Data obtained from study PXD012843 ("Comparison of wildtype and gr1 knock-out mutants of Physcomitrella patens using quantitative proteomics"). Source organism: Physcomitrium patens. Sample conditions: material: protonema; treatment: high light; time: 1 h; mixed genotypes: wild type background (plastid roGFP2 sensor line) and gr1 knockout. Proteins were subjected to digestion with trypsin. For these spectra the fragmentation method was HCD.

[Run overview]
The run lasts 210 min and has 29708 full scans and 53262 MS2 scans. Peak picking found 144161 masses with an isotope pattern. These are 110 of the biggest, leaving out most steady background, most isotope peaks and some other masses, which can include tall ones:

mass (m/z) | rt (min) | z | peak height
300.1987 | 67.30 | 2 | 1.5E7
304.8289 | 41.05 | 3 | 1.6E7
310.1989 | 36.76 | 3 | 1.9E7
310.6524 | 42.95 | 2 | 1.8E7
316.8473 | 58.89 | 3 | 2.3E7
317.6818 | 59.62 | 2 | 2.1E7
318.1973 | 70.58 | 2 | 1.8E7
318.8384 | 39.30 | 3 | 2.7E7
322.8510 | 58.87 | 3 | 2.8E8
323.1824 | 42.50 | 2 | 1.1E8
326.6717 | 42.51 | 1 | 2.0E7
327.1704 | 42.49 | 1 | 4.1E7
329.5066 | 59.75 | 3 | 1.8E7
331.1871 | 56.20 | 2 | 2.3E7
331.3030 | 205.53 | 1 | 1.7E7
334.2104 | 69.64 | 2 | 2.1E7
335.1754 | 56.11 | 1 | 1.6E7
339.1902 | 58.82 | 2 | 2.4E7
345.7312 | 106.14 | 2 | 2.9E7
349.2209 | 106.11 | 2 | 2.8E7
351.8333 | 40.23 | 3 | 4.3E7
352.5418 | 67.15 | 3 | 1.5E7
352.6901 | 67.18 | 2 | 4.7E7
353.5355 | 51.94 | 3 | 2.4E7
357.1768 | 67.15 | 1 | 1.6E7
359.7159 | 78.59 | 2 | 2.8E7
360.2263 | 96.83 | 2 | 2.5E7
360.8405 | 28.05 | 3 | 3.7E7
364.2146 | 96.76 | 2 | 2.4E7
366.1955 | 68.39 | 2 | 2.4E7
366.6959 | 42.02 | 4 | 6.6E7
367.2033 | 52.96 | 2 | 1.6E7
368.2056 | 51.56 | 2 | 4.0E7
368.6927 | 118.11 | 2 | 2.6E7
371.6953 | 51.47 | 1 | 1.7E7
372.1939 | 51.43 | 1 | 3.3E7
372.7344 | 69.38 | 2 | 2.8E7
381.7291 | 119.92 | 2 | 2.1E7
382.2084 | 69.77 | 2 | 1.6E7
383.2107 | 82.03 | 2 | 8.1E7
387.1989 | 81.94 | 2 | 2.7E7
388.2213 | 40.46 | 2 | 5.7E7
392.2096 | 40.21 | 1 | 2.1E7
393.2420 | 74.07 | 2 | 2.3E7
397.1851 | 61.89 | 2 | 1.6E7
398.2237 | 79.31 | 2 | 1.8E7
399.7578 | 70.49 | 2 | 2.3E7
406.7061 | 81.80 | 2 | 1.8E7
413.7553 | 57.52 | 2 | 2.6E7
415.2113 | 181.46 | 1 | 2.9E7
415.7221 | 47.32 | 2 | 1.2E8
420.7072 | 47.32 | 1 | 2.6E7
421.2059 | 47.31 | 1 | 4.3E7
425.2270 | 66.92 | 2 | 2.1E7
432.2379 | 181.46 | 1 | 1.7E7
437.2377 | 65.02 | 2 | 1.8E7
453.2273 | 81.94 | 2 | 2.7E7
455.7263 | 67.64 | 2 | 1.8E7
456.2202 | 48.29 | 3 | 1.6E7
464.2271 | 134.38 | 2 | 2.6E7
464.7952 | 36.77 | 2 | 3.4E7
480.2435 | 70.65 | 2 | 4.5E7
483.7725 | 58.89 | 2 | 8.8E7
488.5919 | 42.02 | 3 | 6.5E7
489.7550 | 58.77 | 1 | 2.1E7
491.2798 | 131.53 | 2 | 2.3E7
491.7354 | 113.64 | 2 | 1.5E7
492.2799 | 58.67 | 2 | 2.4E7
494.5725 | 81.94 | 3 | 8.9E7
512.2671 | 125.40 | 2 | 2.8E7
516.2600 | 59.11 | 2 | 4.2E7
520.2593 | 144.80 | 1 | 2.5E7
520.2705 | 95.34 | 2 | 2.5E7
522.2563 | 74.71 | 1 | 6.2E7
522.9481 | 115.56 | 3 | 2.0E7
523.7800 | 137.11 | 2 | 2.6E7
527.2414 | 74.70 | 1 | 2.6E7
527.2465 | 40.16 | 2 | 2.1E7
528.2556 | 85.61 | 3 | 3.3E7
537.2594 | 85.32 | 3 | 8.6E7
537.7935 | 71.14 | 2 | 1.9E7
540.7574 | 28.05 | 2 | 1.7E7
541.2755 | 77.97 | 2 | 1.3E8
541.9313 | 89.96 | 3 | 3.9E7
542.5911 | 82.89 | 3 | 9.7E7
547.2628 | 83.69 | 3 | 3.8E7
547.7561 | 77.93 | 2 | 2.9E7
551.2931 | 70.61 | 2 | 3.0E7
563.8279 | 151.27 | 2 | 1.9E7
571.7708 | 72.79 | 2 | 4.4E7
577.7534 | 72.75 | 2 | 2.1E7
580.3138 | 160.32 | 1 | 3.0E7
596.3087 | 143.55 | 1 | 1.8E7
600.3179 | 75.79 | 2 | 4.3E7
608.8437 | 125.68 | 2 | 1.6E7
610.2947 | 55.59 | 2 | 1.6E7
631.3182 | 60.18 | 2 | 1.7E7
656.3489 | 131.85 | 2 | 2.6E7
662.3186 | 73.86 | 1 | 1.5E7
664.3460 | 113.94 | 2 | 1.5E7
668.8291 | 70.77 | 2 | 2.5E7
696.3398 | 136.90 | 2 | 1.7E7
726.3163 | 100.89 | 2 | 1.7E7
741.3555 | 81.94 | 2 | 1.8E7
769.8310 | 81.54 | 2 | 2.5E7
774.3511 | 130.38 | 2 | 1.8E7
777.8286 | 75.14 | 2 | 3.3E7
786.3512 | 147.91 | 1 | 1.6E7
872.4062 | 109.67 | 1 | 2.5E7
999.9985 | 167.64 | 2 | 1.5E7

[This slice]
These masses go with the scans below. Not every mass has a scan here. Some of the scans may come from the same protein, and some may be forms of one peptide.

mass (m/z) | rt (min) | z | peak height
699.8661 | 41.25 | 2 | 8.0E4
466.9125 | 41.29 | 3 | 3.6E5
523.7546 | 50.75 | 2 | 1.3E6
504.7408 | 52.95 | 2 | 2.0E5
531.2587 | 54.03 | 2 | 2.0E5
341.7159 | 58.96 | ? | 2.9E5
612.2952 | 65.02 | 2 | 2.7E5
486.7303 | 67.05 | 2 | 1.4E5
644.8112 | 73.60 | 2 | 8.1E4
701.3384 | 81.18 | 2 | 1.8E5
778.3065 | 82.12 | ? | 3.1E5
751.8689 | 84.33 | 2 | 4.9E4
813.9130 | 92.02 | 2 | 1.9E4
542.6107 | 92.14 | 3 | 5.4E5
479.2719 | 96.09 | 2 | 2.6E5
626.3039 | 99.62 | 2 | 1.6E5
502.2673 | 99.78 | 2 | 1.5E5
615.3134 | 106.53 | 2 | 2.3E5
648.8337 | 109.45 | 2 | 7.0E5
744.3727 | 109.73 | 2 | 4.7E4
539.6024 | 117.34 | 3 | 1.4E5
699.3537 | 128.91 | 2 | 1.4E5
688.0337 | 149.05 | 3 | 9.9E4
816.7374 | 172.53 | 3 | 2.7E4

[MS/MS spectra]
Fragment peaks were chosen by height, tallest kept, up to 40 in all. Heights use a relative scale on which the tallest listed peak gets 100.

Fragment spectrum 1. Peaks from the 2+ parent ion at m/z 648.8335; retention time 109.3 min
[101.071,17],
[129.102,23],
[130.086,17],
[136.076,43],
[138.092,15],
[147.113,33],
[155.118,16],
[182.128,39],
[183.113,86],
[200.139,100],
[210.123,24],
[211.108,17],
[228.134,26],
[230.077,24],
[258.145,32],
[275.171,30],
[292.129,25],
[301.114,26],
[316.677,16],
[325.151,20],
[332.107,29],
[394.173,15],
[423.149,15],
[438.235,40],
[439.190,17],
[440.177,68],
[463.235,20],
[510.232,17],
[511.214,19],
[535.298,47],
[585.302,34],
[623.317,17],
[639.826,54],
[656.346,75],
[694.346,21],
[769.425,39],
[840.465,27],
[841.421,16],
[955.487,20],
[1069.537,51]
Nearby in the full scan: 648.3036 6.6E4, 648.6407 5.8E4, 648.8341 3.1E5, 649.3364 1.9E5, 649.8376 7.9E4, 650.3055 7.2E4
Ions assigned: y1 +K (147.113); y2 +Q (275.171); y3 +Y (438.235); y4 +F (585.302); y5 +A (656.346); y6 +I (769.425); y7 +A (840.465); y8 +D (955.487); y9 +N (1069.537); b2 +QV (228.134); y1-H2O (129.102); y1-NH3 (130.086); y2-NH3 (258.145); b2-H2O (210.123); b2-NH3 (211.108); b3-NH3 (325.151); b4-H2O (439.190); b4-NH3 (440.177); b5-H2O (510.232); b5-NH3 (511.214); b6-H2O (623.317); b7-H2O (694.346); b8-H2O (841.421); a1 (101.071); a2 (200.139); precursor-H2O++ (639.826); ND internal (230.077); YQ internal (292.129); NDA internal (301.114); immonium Y (136.076)
Hits:
#1 QVNDAIAFYQK - very strong
Source protein: VOC domain-containing protein (LOC112290555, A9T8B7)

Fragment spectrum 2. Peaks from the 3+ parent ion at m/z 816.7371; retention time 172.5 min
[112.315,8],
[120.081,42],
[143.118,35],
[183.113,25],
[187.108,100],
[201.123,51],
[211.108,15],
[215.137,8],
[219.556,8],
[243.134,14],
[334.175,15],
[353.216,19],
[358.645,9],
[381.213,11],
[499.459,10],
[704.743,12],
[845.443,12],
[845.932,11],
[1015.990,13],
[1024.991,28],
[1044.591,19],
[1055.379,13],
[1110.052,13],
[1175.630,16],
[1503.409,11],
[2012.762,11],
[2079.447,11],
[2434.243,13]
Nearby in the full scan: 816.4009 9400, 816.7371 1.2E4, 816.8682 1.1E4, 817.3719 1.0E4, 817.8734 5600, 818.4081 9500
Ions assigned: y9 (1044.591); y10 +M (1175.630); y16++ (845.443); y19++ +EDD (1024.991); y21++ +GI (1110.052); y19-H2O++ (1015.990); b2-H2O (211.108); b4-H2O (381.213); a2 (201.123)
Hits:
#1 EVGIEDDSGADALMLEALDKVEK isolated at M+1 - weak
Source protein: Uncharacterized protein (LOC112287128, A9RRT3), if the peptide is right

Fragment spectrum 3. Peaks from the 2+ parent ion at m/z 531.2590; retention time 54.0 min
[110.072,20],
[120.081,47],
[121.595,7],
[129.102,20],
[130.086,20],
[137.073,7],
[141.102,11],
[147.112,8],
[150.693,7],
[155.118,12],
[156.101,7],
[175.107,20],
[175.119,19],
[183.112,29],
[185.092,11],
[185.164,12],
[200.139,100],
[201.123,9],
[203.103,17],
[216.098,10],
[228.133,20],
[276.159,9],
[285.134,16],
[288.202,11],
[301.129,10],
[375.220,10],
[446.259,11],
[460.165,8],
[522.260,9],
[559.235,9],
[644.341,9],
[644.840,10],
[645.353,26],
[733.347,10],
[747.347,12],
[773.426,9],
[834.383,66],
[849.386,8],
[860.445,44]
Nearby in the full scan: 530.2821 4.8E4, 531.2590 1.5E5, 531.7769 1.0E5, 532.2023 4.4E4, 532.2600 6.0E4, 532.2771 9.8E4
Ions assigned: y1 +K (147.112); y2 +E (276.159); y3 +V (375.220); y4 +A (446.259); y7 +DAD (747.347); y8 +S (834.383); b2 +NL (228.133); y1-H2O (129.102); y1-NH3 (130.086); a2 (200.139); precursor-H2O++ (522.260)
Hits:
#1 NLSDADAVEK - very strong
Source protein: Coatomer subunit epsilon (LOC112284100, A9RK76)

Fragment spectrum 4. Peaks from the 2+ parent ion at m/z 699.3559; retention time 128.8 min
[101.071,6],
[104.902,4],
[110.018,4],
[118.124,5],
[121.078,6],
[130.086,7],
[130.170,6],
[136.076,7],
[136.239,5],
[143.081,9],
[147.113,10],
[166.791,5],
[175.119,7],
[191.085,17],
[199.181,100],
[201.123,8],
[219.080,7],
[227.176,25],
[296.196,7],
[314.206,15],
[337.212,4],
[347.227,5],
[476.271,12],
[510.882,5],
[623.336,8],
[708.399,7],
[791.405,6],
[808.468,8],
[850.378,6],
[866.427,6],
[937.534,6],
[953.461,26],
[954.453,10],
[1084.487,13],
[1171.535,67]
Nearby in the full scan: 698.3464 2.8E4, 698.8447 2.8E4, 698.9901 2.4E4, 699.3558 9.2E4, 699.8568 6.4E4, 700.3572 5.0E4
Ions assigned: y1 +K (147.113); y3 +TV (347.227); y4 +E (476.271); y5 +F (623.336); y7 +DQ (866.427); y8 +S (953.461); y9 +M (1084.487); y10 +S (1171.535); b2 +LI (227.176); b3 +S (314.206); y1-NH3 (130.086); b3-H2O (296.196); a2 (199.181); SM-CO internal (191.085); IS internal (201.123); SM internal (219.080); immonium Q (101.071)
Hits:
#1 LISMSDQFETVK - very strong
Source protein: AMP-dependent synthetase/ligase domain-containing protein (LOC112282782, A0A2K1KIU7)

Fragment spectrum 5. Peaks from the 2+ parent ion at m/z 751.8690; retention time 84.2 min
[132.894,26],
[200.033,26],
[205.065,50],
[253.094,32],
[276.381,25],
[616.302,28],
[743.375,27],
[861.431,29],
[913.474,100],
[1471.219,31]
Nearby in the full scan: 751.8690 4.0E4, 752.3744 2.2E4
Ions assigned: y5 (616.302); y8 +PLS (913.474); b2 +GM[Oxidation] (205.065)
Hits:
#1 GM[Oxidation]LSGGAPLSPDTQR - weak
Source protein: AMP-dependent synthetase/ligase domain-containing protein (LOC112282782, A0A2K1KIU7), if the peptide is right

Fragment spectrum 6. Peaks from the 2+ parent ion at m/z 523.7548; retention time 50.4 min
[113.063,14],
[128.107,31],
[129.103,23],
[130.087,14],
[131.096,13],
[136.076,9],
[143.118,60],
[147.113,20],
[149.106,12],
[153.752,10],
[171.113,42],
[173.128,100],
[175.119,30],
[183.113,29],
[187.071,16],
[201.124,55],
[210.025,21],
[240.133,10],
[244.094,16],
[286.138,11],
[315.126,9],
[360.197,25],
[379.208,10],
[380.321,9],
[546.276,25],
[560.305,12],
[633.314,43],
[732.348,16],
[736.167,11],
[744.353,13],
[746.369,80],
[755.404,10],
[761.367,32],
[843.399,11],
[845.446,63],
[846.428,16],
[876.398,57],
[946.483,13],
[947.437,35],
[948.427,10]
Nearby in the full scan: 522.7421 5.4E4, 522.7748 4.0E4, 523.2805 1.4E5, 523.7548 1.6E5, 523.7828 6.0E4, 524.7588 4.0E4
Ions assigned: y1 +R (175.119); y3 +GQ (360.197); y4 +W (546.276); y5 +S (633.314); y6 +Q (761.367); y7 +D (876.398); y8 +A (947.437); b2 +VA (171.113); b3 +D (286.138); y6-NH3 (744.353); a2 (143.118)
Hits:
#1 VADQSWGQR - very strong
Source protein: VOC domain-containing protein (LOC112290555, A9T8B7)

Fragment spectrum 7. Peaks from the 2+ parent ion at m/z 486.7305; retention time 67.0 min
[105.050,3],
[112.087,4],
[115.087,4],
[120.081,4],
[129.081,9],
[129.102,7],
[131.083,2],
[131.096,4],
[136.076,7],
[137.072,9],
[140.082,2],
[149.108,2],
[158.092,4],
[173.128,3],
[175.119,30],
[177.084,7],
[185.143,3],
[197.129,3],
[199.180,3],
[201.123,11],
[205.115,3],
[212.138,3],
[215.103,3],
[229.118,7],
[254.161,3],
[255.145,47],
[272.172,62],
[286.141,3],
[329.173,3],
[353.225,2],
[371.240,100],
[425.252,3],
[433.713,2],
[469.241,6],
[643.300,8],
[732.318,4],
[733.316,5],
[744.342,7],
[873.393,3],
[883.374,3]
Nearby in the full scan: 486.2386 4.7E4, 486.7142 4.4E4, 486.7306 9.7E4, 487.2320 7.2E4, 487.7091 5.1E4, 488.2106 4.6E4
Ions assigned: y1 +R (175.119); y2 +P (272.172); y6 (744.342); y7 +E (873.393); b2 +VE (229.118); b3 +G (286.141); y1-NH3 (158.092); y2-H2O (254.161); y2-NH3 (255.145); a2 (201.123); immonium R-NH3 (112.087)
Hits:
#1 VEGWNDPR - very strong
Source protein: glutamate--tRNA ligase (LOC112277462, A0A2K1IEL1)

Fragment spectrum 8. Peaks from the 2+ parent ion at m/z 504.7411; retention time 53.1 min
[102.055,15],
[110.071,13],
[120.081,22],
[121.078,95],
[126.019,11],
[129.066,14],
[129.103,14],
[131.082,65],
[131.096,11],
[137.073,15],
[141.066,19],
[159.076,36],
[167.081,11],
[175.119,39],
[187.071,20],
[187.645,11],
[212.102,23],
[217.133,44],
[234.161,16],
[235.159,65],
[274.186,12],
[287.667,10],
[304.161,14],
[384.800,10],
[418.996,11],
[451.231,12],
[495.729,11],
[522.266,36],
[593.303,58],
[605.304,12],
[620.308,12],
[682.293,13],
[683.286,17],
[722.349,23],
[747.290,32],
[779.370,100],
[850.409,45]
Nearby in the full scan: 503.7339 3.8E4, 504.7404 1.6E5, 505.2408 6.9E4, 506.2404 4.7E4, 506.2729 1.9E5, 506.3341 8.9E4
Ions assigned: y1 +R (175.119); y2 +E (304.161); y3 +F (451.231); y4 +A (522.266); y5 +A (593.303); y6 +E (722.349); y7 +G (779.370); y8 +A (850.409); b2 +AS (159.076); b2-H2O (141.066); b3-H2O (212.102); a2 (131.082); precursor-H2O++ (495.729); AG internal (129.066); GE internal (187.071); immonium E (102.055); immonium F (120.081)
Hits:
#1 ASAGEAAFER - very strong
Source protein: Coatomer subunit epsilon (LOC112284100, A9RK76)

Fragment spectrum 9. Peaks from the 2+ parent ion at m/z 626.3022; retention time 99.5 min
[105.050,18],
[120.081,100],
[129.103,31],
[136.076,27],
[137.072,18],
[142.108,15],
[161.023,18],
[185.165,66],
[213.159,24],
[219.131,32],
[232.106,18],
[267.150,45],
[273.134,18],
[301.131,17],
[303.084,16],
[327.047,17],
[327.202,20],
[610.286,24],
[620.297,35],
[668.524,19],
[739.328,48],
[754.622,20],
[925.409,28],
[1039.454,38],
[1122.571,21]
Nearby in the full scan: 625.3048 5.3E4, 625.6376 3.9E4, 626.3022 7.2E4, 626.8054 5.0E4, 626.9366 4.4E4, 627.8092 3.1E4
Ions assigned: y5 (610.286); y6 +E (739.328); y7 +W (925.409); y8 +N (1039.454); b2 +LV (213.159); b3 +N (327.202); y1-H2O (129.103); a2 (185.165); immonium Y (136.076)
Hits:
#1 LVNWEEGNYK - strong
Source protein: AMP-dependent synthetase/ligase domain-containing protein (LOC112282782, A0A2K1KIU7)

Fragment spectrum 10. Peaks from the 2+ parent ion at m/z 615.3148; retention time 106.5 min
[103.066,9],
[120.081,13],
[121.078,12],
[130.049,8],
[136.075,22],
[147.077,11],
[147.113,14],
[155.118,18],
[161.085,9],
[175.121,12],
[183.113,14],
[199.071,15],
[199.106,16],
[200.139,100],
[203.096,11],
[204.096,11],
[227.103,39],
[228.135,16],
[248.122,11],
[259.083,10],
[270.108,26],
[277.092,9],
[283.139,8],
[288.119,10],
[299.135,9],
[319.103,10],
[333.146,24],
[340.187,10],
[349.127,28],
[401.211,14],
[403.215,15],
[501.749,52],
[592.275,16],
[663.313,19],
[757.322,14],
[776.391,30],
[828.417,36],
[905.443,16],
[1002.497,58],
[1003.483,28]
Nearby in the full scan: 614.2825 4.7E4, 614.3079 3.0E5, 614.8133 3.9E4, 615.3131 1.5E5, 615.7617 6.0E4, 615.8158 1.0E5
Ions assigned: y1 +K (147.113); y5 (592.275); y6 +A (663.313); y7 +L (776.391); y8 +E (905.443); y9 +P (1002.497); y9++ (501.749); b2 +NL (228.135); a2 (200.139); LPE internal (340.187)
Hits:
#1 NLPELAGC[Carbamidomethyl]EVK - very strong
Source protein: a variant or close relative of ribose-5-phosphate isomerase (LOC112282999, A9TF97)

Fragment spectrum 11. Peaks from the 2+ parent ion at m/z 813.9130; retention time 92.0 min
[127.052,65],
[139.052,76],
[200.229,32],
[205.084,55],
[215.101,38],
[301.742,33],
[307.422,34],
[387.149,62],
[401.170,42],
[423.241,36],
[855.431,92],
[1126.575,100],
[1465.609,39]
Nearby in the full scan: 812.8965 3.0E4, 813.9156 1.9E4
Ions assigned: y8 (855.431); y11 +GTI (1126.575); b2 +VD (215.101); b4 +GD (387.149); DGDI internal (401.170)
Hits:
#1 VDGDIGTIGISDHAQK isolated at M+1 - strong
Source protein: Glycine cleavage system H protein (LOC112272785, A0A7I4F9V8)

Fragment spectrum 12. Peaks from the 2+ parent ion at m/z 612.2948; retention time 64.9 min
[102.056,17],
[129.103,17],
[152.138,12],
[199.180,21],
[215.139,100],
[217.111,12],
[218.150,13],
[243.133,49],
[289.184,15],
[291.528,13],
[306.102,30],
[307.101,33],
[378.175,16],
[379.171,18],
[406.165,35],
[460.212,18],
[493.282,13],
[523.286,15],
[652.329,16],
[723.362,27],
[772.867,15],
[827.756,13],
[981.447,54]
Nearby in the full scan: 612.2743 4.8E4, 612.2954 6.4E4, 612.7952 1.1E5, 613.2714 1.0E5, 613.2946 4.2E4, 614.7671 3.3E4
Ions assigned: y2 +AK (218.150); y3 +A (289.184); y5 +YA (523.286); y6 +E (652.329); y7 +A (723.362); y9 +EE (981.447); b2 +LE (243.133); y1-H2O (129.103); a2 (215.139); immonium E (102.056)
Hits:
#1 LEEEAEYAAAK - very strong
Source protein: Uncharacterized protein (LOC112287128, A9RRT3)

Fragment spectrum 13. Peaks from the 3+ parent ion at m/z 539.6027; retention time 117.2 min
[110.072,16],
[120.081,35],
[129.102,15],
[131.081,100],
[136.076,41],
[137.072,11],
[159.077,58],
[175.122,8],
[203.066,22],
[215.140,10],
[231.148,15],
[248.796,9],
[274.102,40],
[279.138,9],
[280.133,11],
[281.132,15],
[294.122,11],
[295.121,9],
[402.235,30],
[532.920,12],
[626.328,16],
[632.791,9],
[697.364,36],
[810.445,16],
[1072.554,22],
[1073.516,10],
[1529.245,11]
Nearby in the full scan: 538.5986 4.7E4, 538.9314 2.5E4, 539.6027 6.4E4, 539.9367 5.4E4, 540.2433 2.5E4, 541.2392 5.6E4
Ions assigned: y4 (402.235); y6 +SH (626.328); y7 +A (697.364); y8 +I (810.445); y10 +DF (1072.554); b2 +SA (159.077); y1-H2O (129.102); a2 (131.081); SD internal (203.066); ASD internal (274.102); immonium H (110.072); immonium F (120.081)
Hits:
#1 SASDAIDFIASHPSAK - strong
Source protein: Acyl carrier protein (LOC112290841, A9T388)

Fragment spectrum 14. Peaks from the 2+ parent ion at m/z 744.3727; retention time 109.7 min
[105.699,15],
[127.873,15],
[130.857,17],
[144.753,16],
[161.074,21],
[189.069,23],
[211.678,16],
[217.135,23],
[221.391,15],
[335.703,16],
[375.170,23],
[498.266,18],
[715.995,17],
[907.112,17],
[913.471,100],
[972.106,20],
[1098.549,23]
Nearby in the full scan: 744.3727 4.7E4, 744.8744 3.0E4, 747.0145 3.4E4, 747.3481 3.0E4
Ions assigned: y8 (913.471); y11 +GGA (1098.549); b2 +GM (189.069); a2 (161.074)
Hits:
#1 GMLSGGAPLSPDTQR isolated at M+1 - weak
Source protein: AMP-dependent synthetase/ligase domain-containing protein (LOC112282782, A0A2K1KIU7), if the peptide is right

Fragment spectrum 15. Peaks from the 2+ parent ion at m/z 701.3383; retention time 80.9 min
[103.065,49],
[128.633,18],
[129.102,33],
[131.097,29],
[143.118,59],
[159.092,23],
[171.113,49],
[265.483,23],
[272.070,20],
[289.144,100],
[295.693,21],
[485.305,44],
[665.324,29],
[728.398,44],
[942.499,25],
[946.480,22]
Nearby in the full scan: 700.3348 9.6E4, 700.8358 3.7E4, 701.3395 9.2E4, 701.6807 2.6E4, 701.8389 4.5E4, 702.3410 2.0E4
Ions assigned: y5 (485.305); y8 +GGE (728.398); y10 +DV (942.499); b2 +AV (171.113); y1-H2O (129.102); a2 (143.118)
Hits:
#1 AVEC[Carbamidomethyl]DVGGEPGLAK - strong
Source protein: AMP-dependent synthetase/ligase domain-containing protein (LOC112282782, A0A2K1KIU7)

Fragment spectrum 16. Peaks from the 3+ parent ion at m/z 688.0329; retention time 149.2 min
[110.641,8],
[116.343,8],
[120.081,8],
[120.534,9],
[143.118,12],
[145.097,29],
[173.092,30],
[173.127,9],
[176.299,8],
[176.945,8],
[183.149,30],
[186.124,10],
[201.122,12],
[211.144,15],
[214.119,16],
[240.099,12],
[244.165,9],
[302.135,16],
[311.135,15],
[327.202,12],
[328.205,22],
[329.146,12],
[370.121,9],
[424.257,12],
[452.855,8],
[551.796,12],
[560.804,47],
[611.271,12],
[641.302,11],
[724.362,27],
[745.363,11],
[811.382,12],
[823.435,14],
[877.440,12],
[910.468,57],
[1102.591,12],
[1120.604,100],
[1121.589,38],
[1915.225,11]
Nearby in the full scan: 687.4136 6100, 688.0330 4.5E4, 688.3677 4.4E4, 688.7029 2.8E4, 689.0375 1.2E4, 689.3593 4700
Ions assigned: y2 +PK (244.165); y6 (724.362); y7 +V (823.435); y8 +S (910.468); y10 +PL (1120.604); y10++ (560.804); b2 +TA (173.092); b3 +E (302.135); y10-H2O (1102.591); y10-H2O++ (551.796); a2 (145.097); SL-CO internal (173.127); IP-CO internal (183.149); SL internal (201.122); IP internal (211.144); AEQ-H2O internal (311.135); AEQ internal (329.146)
Hits:
#1 TAEQAASLGIPLSVLDDHPK - strong
Source protein: ribose-5-phosphate isomerase (LOC112282999, A9TF97)

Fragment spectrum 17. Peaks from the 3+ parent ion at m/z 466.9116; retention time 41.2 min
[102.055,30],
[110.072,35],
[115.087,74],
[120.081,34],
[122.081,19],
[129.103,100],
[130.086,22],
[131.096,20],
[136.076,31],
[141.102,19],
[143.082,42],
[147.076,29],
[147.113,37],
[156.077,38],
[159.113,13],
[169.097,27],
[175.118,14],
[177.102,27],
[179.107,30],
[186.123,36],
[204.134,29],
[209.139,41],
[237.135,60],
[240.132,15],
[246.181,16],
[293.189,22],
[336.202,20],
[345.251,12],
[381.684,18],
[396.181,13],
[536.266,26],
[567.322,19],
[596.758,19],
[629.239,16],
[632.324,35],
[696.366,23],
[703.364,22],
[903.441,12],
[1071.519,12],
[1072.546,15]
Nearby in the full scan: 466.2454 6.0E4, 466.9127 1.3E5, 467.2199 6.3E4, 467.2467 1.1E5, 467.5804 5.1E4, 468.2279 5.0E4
Ions assigned: y1 +K (147.113); y2 +V (246.181); y3 +V (345.251); y6 +GDD (632.324); y7 +A (703.364); y9 +AE (903.441); y11 +PA (1071.519); y11++ (536.266); b2 +AA (143.082); b7 (567.322); b8 +E (696.366); y1-H2O (129.103); y1-NH3 (130.086); b6-NH3++ (240.132); a2 (115.087); immonium E (102.055)
Hits:
#1 AAGKPAAEAGDDVVK - very strong
Source protein: Uncharacterized protein (LOC112287128, A9RRT3)

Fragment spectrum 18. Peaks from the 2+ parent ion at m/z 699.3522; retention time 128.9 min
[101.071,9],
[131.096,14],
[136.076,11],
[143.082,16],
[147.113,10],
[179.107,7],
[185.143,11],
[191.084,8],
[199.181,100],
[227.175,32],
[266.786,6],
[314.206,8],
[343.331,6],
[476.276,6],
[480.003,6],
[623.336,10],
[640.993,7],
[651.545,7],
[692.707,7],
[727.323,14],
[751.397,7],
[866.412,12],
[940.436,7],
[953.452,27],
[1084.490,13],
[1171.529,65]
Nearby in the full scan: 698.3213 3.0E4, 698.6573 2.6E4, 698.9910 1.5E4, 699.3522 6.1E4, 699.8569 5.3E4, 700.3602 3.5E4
The same precursor as scan 4 and at about the same time. Shared peaks include that scan's b3, y1, y4, y5, y7, y8, y9 and y10.
Ions assigned: y1 +K (147.113); y4 +ETV (476.276); y5 +F (623.336); y6 +Q (751.397); y7 +D (866.412); y8 +S (953.452); y9 +M (1084.490); y10 +S (1171.529); b2 +LI (227.175); b3 +S (314.206); a2 (199.181); immonium Q (101.071)
Hits:
#1 LISMSDQFETVK - very strong
Source protein: AMP-dependent synthetase/ligase domain-containing protein (LOC112282782, A0A2K1KIU7)

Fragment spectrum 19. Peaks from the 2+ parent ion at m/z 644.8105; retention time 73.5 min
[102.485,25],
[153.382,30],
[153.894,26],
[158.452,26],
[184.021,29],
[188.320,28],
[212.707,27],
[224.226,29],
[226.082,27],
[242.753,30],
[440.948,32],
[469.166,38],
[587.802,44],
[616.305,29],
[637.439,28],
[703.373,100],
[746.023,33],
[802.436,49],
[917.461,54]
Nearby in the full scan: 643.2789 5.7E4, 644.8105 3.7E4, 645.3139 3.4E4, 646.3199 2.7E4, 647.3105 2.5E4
Ions assigned: y7 (703.373); y8 +V (802.436); y9 +D (917.461); b2-H2O (226.082); b4-H2O (469.166)
Hits:
#1 ENQDVTGDLAAR - strong
Source protein: Proline iminopeptidase (LOC112281485, A0A7I4DZ82)

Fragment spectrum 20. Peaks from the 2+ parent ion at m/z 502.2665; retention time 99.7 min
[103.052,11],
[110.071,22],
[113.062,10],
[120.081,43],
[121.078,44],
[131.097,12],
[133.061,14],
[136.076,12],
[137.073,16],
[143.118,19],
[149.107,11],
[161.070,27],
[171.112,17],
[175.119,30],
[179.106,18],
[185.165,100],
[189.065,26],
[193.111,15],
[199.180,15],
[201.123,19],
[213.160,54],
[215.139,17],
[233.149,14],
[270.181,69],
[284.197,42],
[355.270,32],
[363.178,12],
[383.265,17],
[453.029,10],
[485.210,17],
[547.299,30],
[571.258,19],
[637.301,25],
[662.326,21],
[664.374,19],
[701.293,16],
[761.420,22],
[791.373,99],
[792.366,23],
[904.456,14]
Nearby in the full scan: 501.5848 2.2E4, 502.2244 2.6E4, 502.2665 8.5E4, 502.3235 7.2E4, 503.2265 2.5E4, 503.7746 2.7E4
Ions assigned: y1 +R (175.119); y4 +MQL (547.299); y5 +D (662.326); y6 +E (791.373); y7 +L (904.456); b2 +VL (213.160); a2 (185.165)
Hits:
#1 VLEDMQLR - very strong
Source protein: glutamate--tRNA ligase (LOC112277462, A0A2K1IEL1)

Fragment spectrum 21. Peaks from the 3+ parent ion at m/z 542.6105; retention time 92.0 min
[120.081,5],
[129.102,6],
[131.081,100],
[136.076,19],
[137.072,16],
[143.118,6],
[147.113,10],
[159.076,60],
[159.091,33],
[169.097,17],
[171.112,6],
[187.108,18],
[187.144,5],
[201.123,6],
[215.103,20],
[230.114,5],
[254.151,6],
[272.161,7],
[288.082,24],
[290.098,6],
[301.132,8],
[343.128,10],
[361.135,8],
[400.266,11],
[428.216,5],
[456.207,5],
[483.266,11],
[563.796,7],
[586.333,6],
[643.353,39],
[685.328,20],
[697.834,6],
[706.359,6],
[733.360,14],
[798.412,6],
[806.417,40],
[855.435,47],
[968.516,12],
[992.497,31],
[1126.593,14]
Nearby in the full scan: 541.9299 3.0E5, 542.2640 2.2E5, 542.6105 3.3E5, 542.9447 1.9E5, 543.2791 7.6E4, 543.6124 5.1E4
Ions assigned: y1 +K (147.113); y4 +HAQ (483.266); y6 +SD (685.328); y7 +I (798.412); y8 +G (855.435); y8++ (428.216); y9 +I (968.516); y11 +GT (1126.593); y11++ (563.796); y14++ +GDI (706.359); b2 +VD (215.103); y1-H2O (129.102); a2 (187.108); IGT-H2O internal (254.151); IGT internal (272.161); DGD internal (288.082)
Hits:
#1 VDGDIGTIGISDHAQK - very strong
Source protein: Glycine cleavage system H protein (LOC112272785, A0A7I4F9V8)

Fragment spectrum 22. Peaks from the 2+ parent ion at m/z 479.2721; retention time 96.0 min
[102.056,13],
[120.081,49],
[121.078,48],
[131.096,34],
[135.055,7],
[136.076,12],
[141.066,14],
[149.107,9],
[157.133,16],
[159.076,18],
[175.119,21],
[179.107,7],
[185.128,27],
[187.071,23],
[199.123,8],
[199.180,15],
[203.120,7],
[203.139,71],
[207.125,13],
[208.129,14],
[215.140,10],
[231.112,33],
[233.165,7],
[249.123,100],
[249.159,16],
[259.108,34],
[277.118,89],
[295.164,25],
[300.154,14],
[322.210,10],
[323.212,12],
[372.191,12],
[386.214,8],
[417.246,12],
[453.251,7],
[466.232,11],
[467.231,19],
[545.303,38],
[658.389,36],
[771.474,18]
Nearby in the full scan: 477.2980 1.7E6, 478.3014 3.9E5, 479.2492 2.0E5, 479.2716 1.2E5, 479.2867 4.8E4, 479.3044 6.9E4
Ions assigned: y1 +R (175.119); y3 +LE (417.246); y4 +Q (545.303); y5 +I (658.389); y6 +I (771.474); b2 +GE (187.071); b3 +I (300.154); a2 (159.076); immonium E (102.056)
Hits:
#1 GEIIQLER - very strong
Source protein: glutamate--tRNA ligase (LOC112277462, A0A2K1IEL1)

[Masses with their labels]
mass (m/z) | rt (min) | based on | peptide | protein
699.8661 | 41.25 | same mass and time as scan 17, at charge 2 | AAGKPAAEAGDDVVK | Uncharacterized protein (A9RRT3)
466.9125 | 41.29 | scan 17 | AAGKPAAEAGDDVVK | Uncharacterized protein (A9RRT3)
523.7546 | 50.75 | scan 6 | VADQSWGQR | VOC domain-containing protein (A9T8B7)
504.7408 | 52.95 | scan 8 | ASAGEAAFER | Coatomer subunit epsilon (A9RK76)
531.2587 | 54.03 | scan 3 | NLSDADAVEK | Coatomer subunit epsilon (A9RK76)
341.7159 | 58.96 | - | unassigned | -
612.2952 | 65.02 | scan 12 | LEEEAEYAAAK | Uncharacterized protein (A9RRT3)
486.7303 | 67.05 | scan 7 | VEGWNDPR | glutamate--tRNA ligase (A0A2K1IEL1)
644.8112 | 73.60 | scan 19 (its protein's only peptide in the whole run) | ENQDVTGDLAAR | Proline iminopeptidase (A0A7I4DZ82) (rests on one peptide)
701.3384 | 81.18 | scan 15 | AVEC[Carbamidomethyl]DVGGEPGLAK | AMP-dependent synthetase/ligase domain-containing protein (A0A2K1KIU7)
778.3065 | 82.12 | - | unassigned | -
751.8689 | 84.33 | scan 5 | GM[Oxidation]LSGGAPLSPDTQR (uncertain) | AMP-dependent synthetase/ligase domain-containing protein (A0A2K1KIU7), if the peptide is right
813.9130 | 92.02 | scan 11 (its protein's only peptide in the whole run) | VDGDIGTIGISDHAQK isolated at M+1 | Glycine cleavage system H protein (A0A7I4F9V8) (rests on one peptide)
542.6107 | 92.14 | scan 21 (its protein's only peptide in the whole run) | VDGDIGTIGISDHAQK | Glycine cleavage system H protein (A0A7I4F9V8) (rests on one peptide)
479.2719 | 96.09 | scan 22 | GEIIQLER | glutamate--tRNA ligase (A0A2K1IEL1)
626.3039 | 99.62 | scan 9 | LVNWEEGNYK | AMP-dependent synthetase/ligase domain-containing protein (A0A2K1KIU7)
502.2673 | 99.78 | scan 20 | VLEDMQLR | glutamate--tRNA ligase (A0A2K1IEL1)
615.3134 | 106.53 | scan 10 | NLPELAGC[Carbamidomethyl]EVK | a variant or close relative of ribose-5-phosphate isomerase (A9TF97)
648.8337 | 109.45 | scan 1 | QVNDAIAFYQK | VOC domain-containing protein (A9T8B7)
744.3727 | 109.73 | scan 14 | GMLSGGAPLSPDTQR isolated at M+1 (uncertain) | AMP-dependent synthetase/ligase domain-containing protein (A0A2K1KIU7), if the peptide is right
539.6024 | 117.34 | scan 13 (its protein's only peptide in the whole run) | SASDAIDFIASHPSAK | Acyl carrier protein (A9T388) (rests on one peptide)
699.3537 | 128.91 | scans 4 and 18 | LISMSDQFETVK | AMP-dependent synthetase/ligase domain-containing protein (A0A2K1KIU7)
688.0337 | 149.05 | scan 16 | TAEQAASLGIPLSVLDDHPK | ribose-5-phosphate isomerase (A9TF97)
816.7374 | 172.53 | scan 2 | EVGIEDDSGADALMLEALDKVEK isolated at M+1 (uncertain) | Uncharacterized protein (A9RRT3), if the peptide is right

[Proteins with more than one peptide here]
- Scans 1 and 6: 2 peptides of VOC domain-containing protein (LOC112290555, A9T8B7). These scans cover residues 19-29 and 116-124 of its 149 residues.
- Scans 3 and 8: 2 peptides of Coatomer subunit epsilon (LOC112284100, A9RK76). These scans cover residues 30-39 and 274-283 of its 289 residues.
- Scans 4, 9, 15 and 18: 3 peptides of AMP-dependent synthetase/ligase domain-containing protein (LOC112282782, A0A2K1KIU7). These scans cover residues 68-81, 232-243 and 525-534 of its 735 residues. Scans 5 and 14 may belong here too.
- Scans 7, 20 and 22: 3 peptides of glutamate--tRNA ligase (LOC112277462, A0A2K1IEL1). These scans cover residues 372-379, 410-417 and 630-637 of its 671 residues.
- Scans 10 and 16: 2 peptides of ribose-5-phosphate isomerase (LOC112282999, A9TF97) or of its close relatives.
- Scans 12 and 17: 2 peptides of Uncharacterized protein (LOC112287128, A9RRT3). These scans cover residues 33-47 and 189-199 of its 237 residues. Scan 2 may belong here too.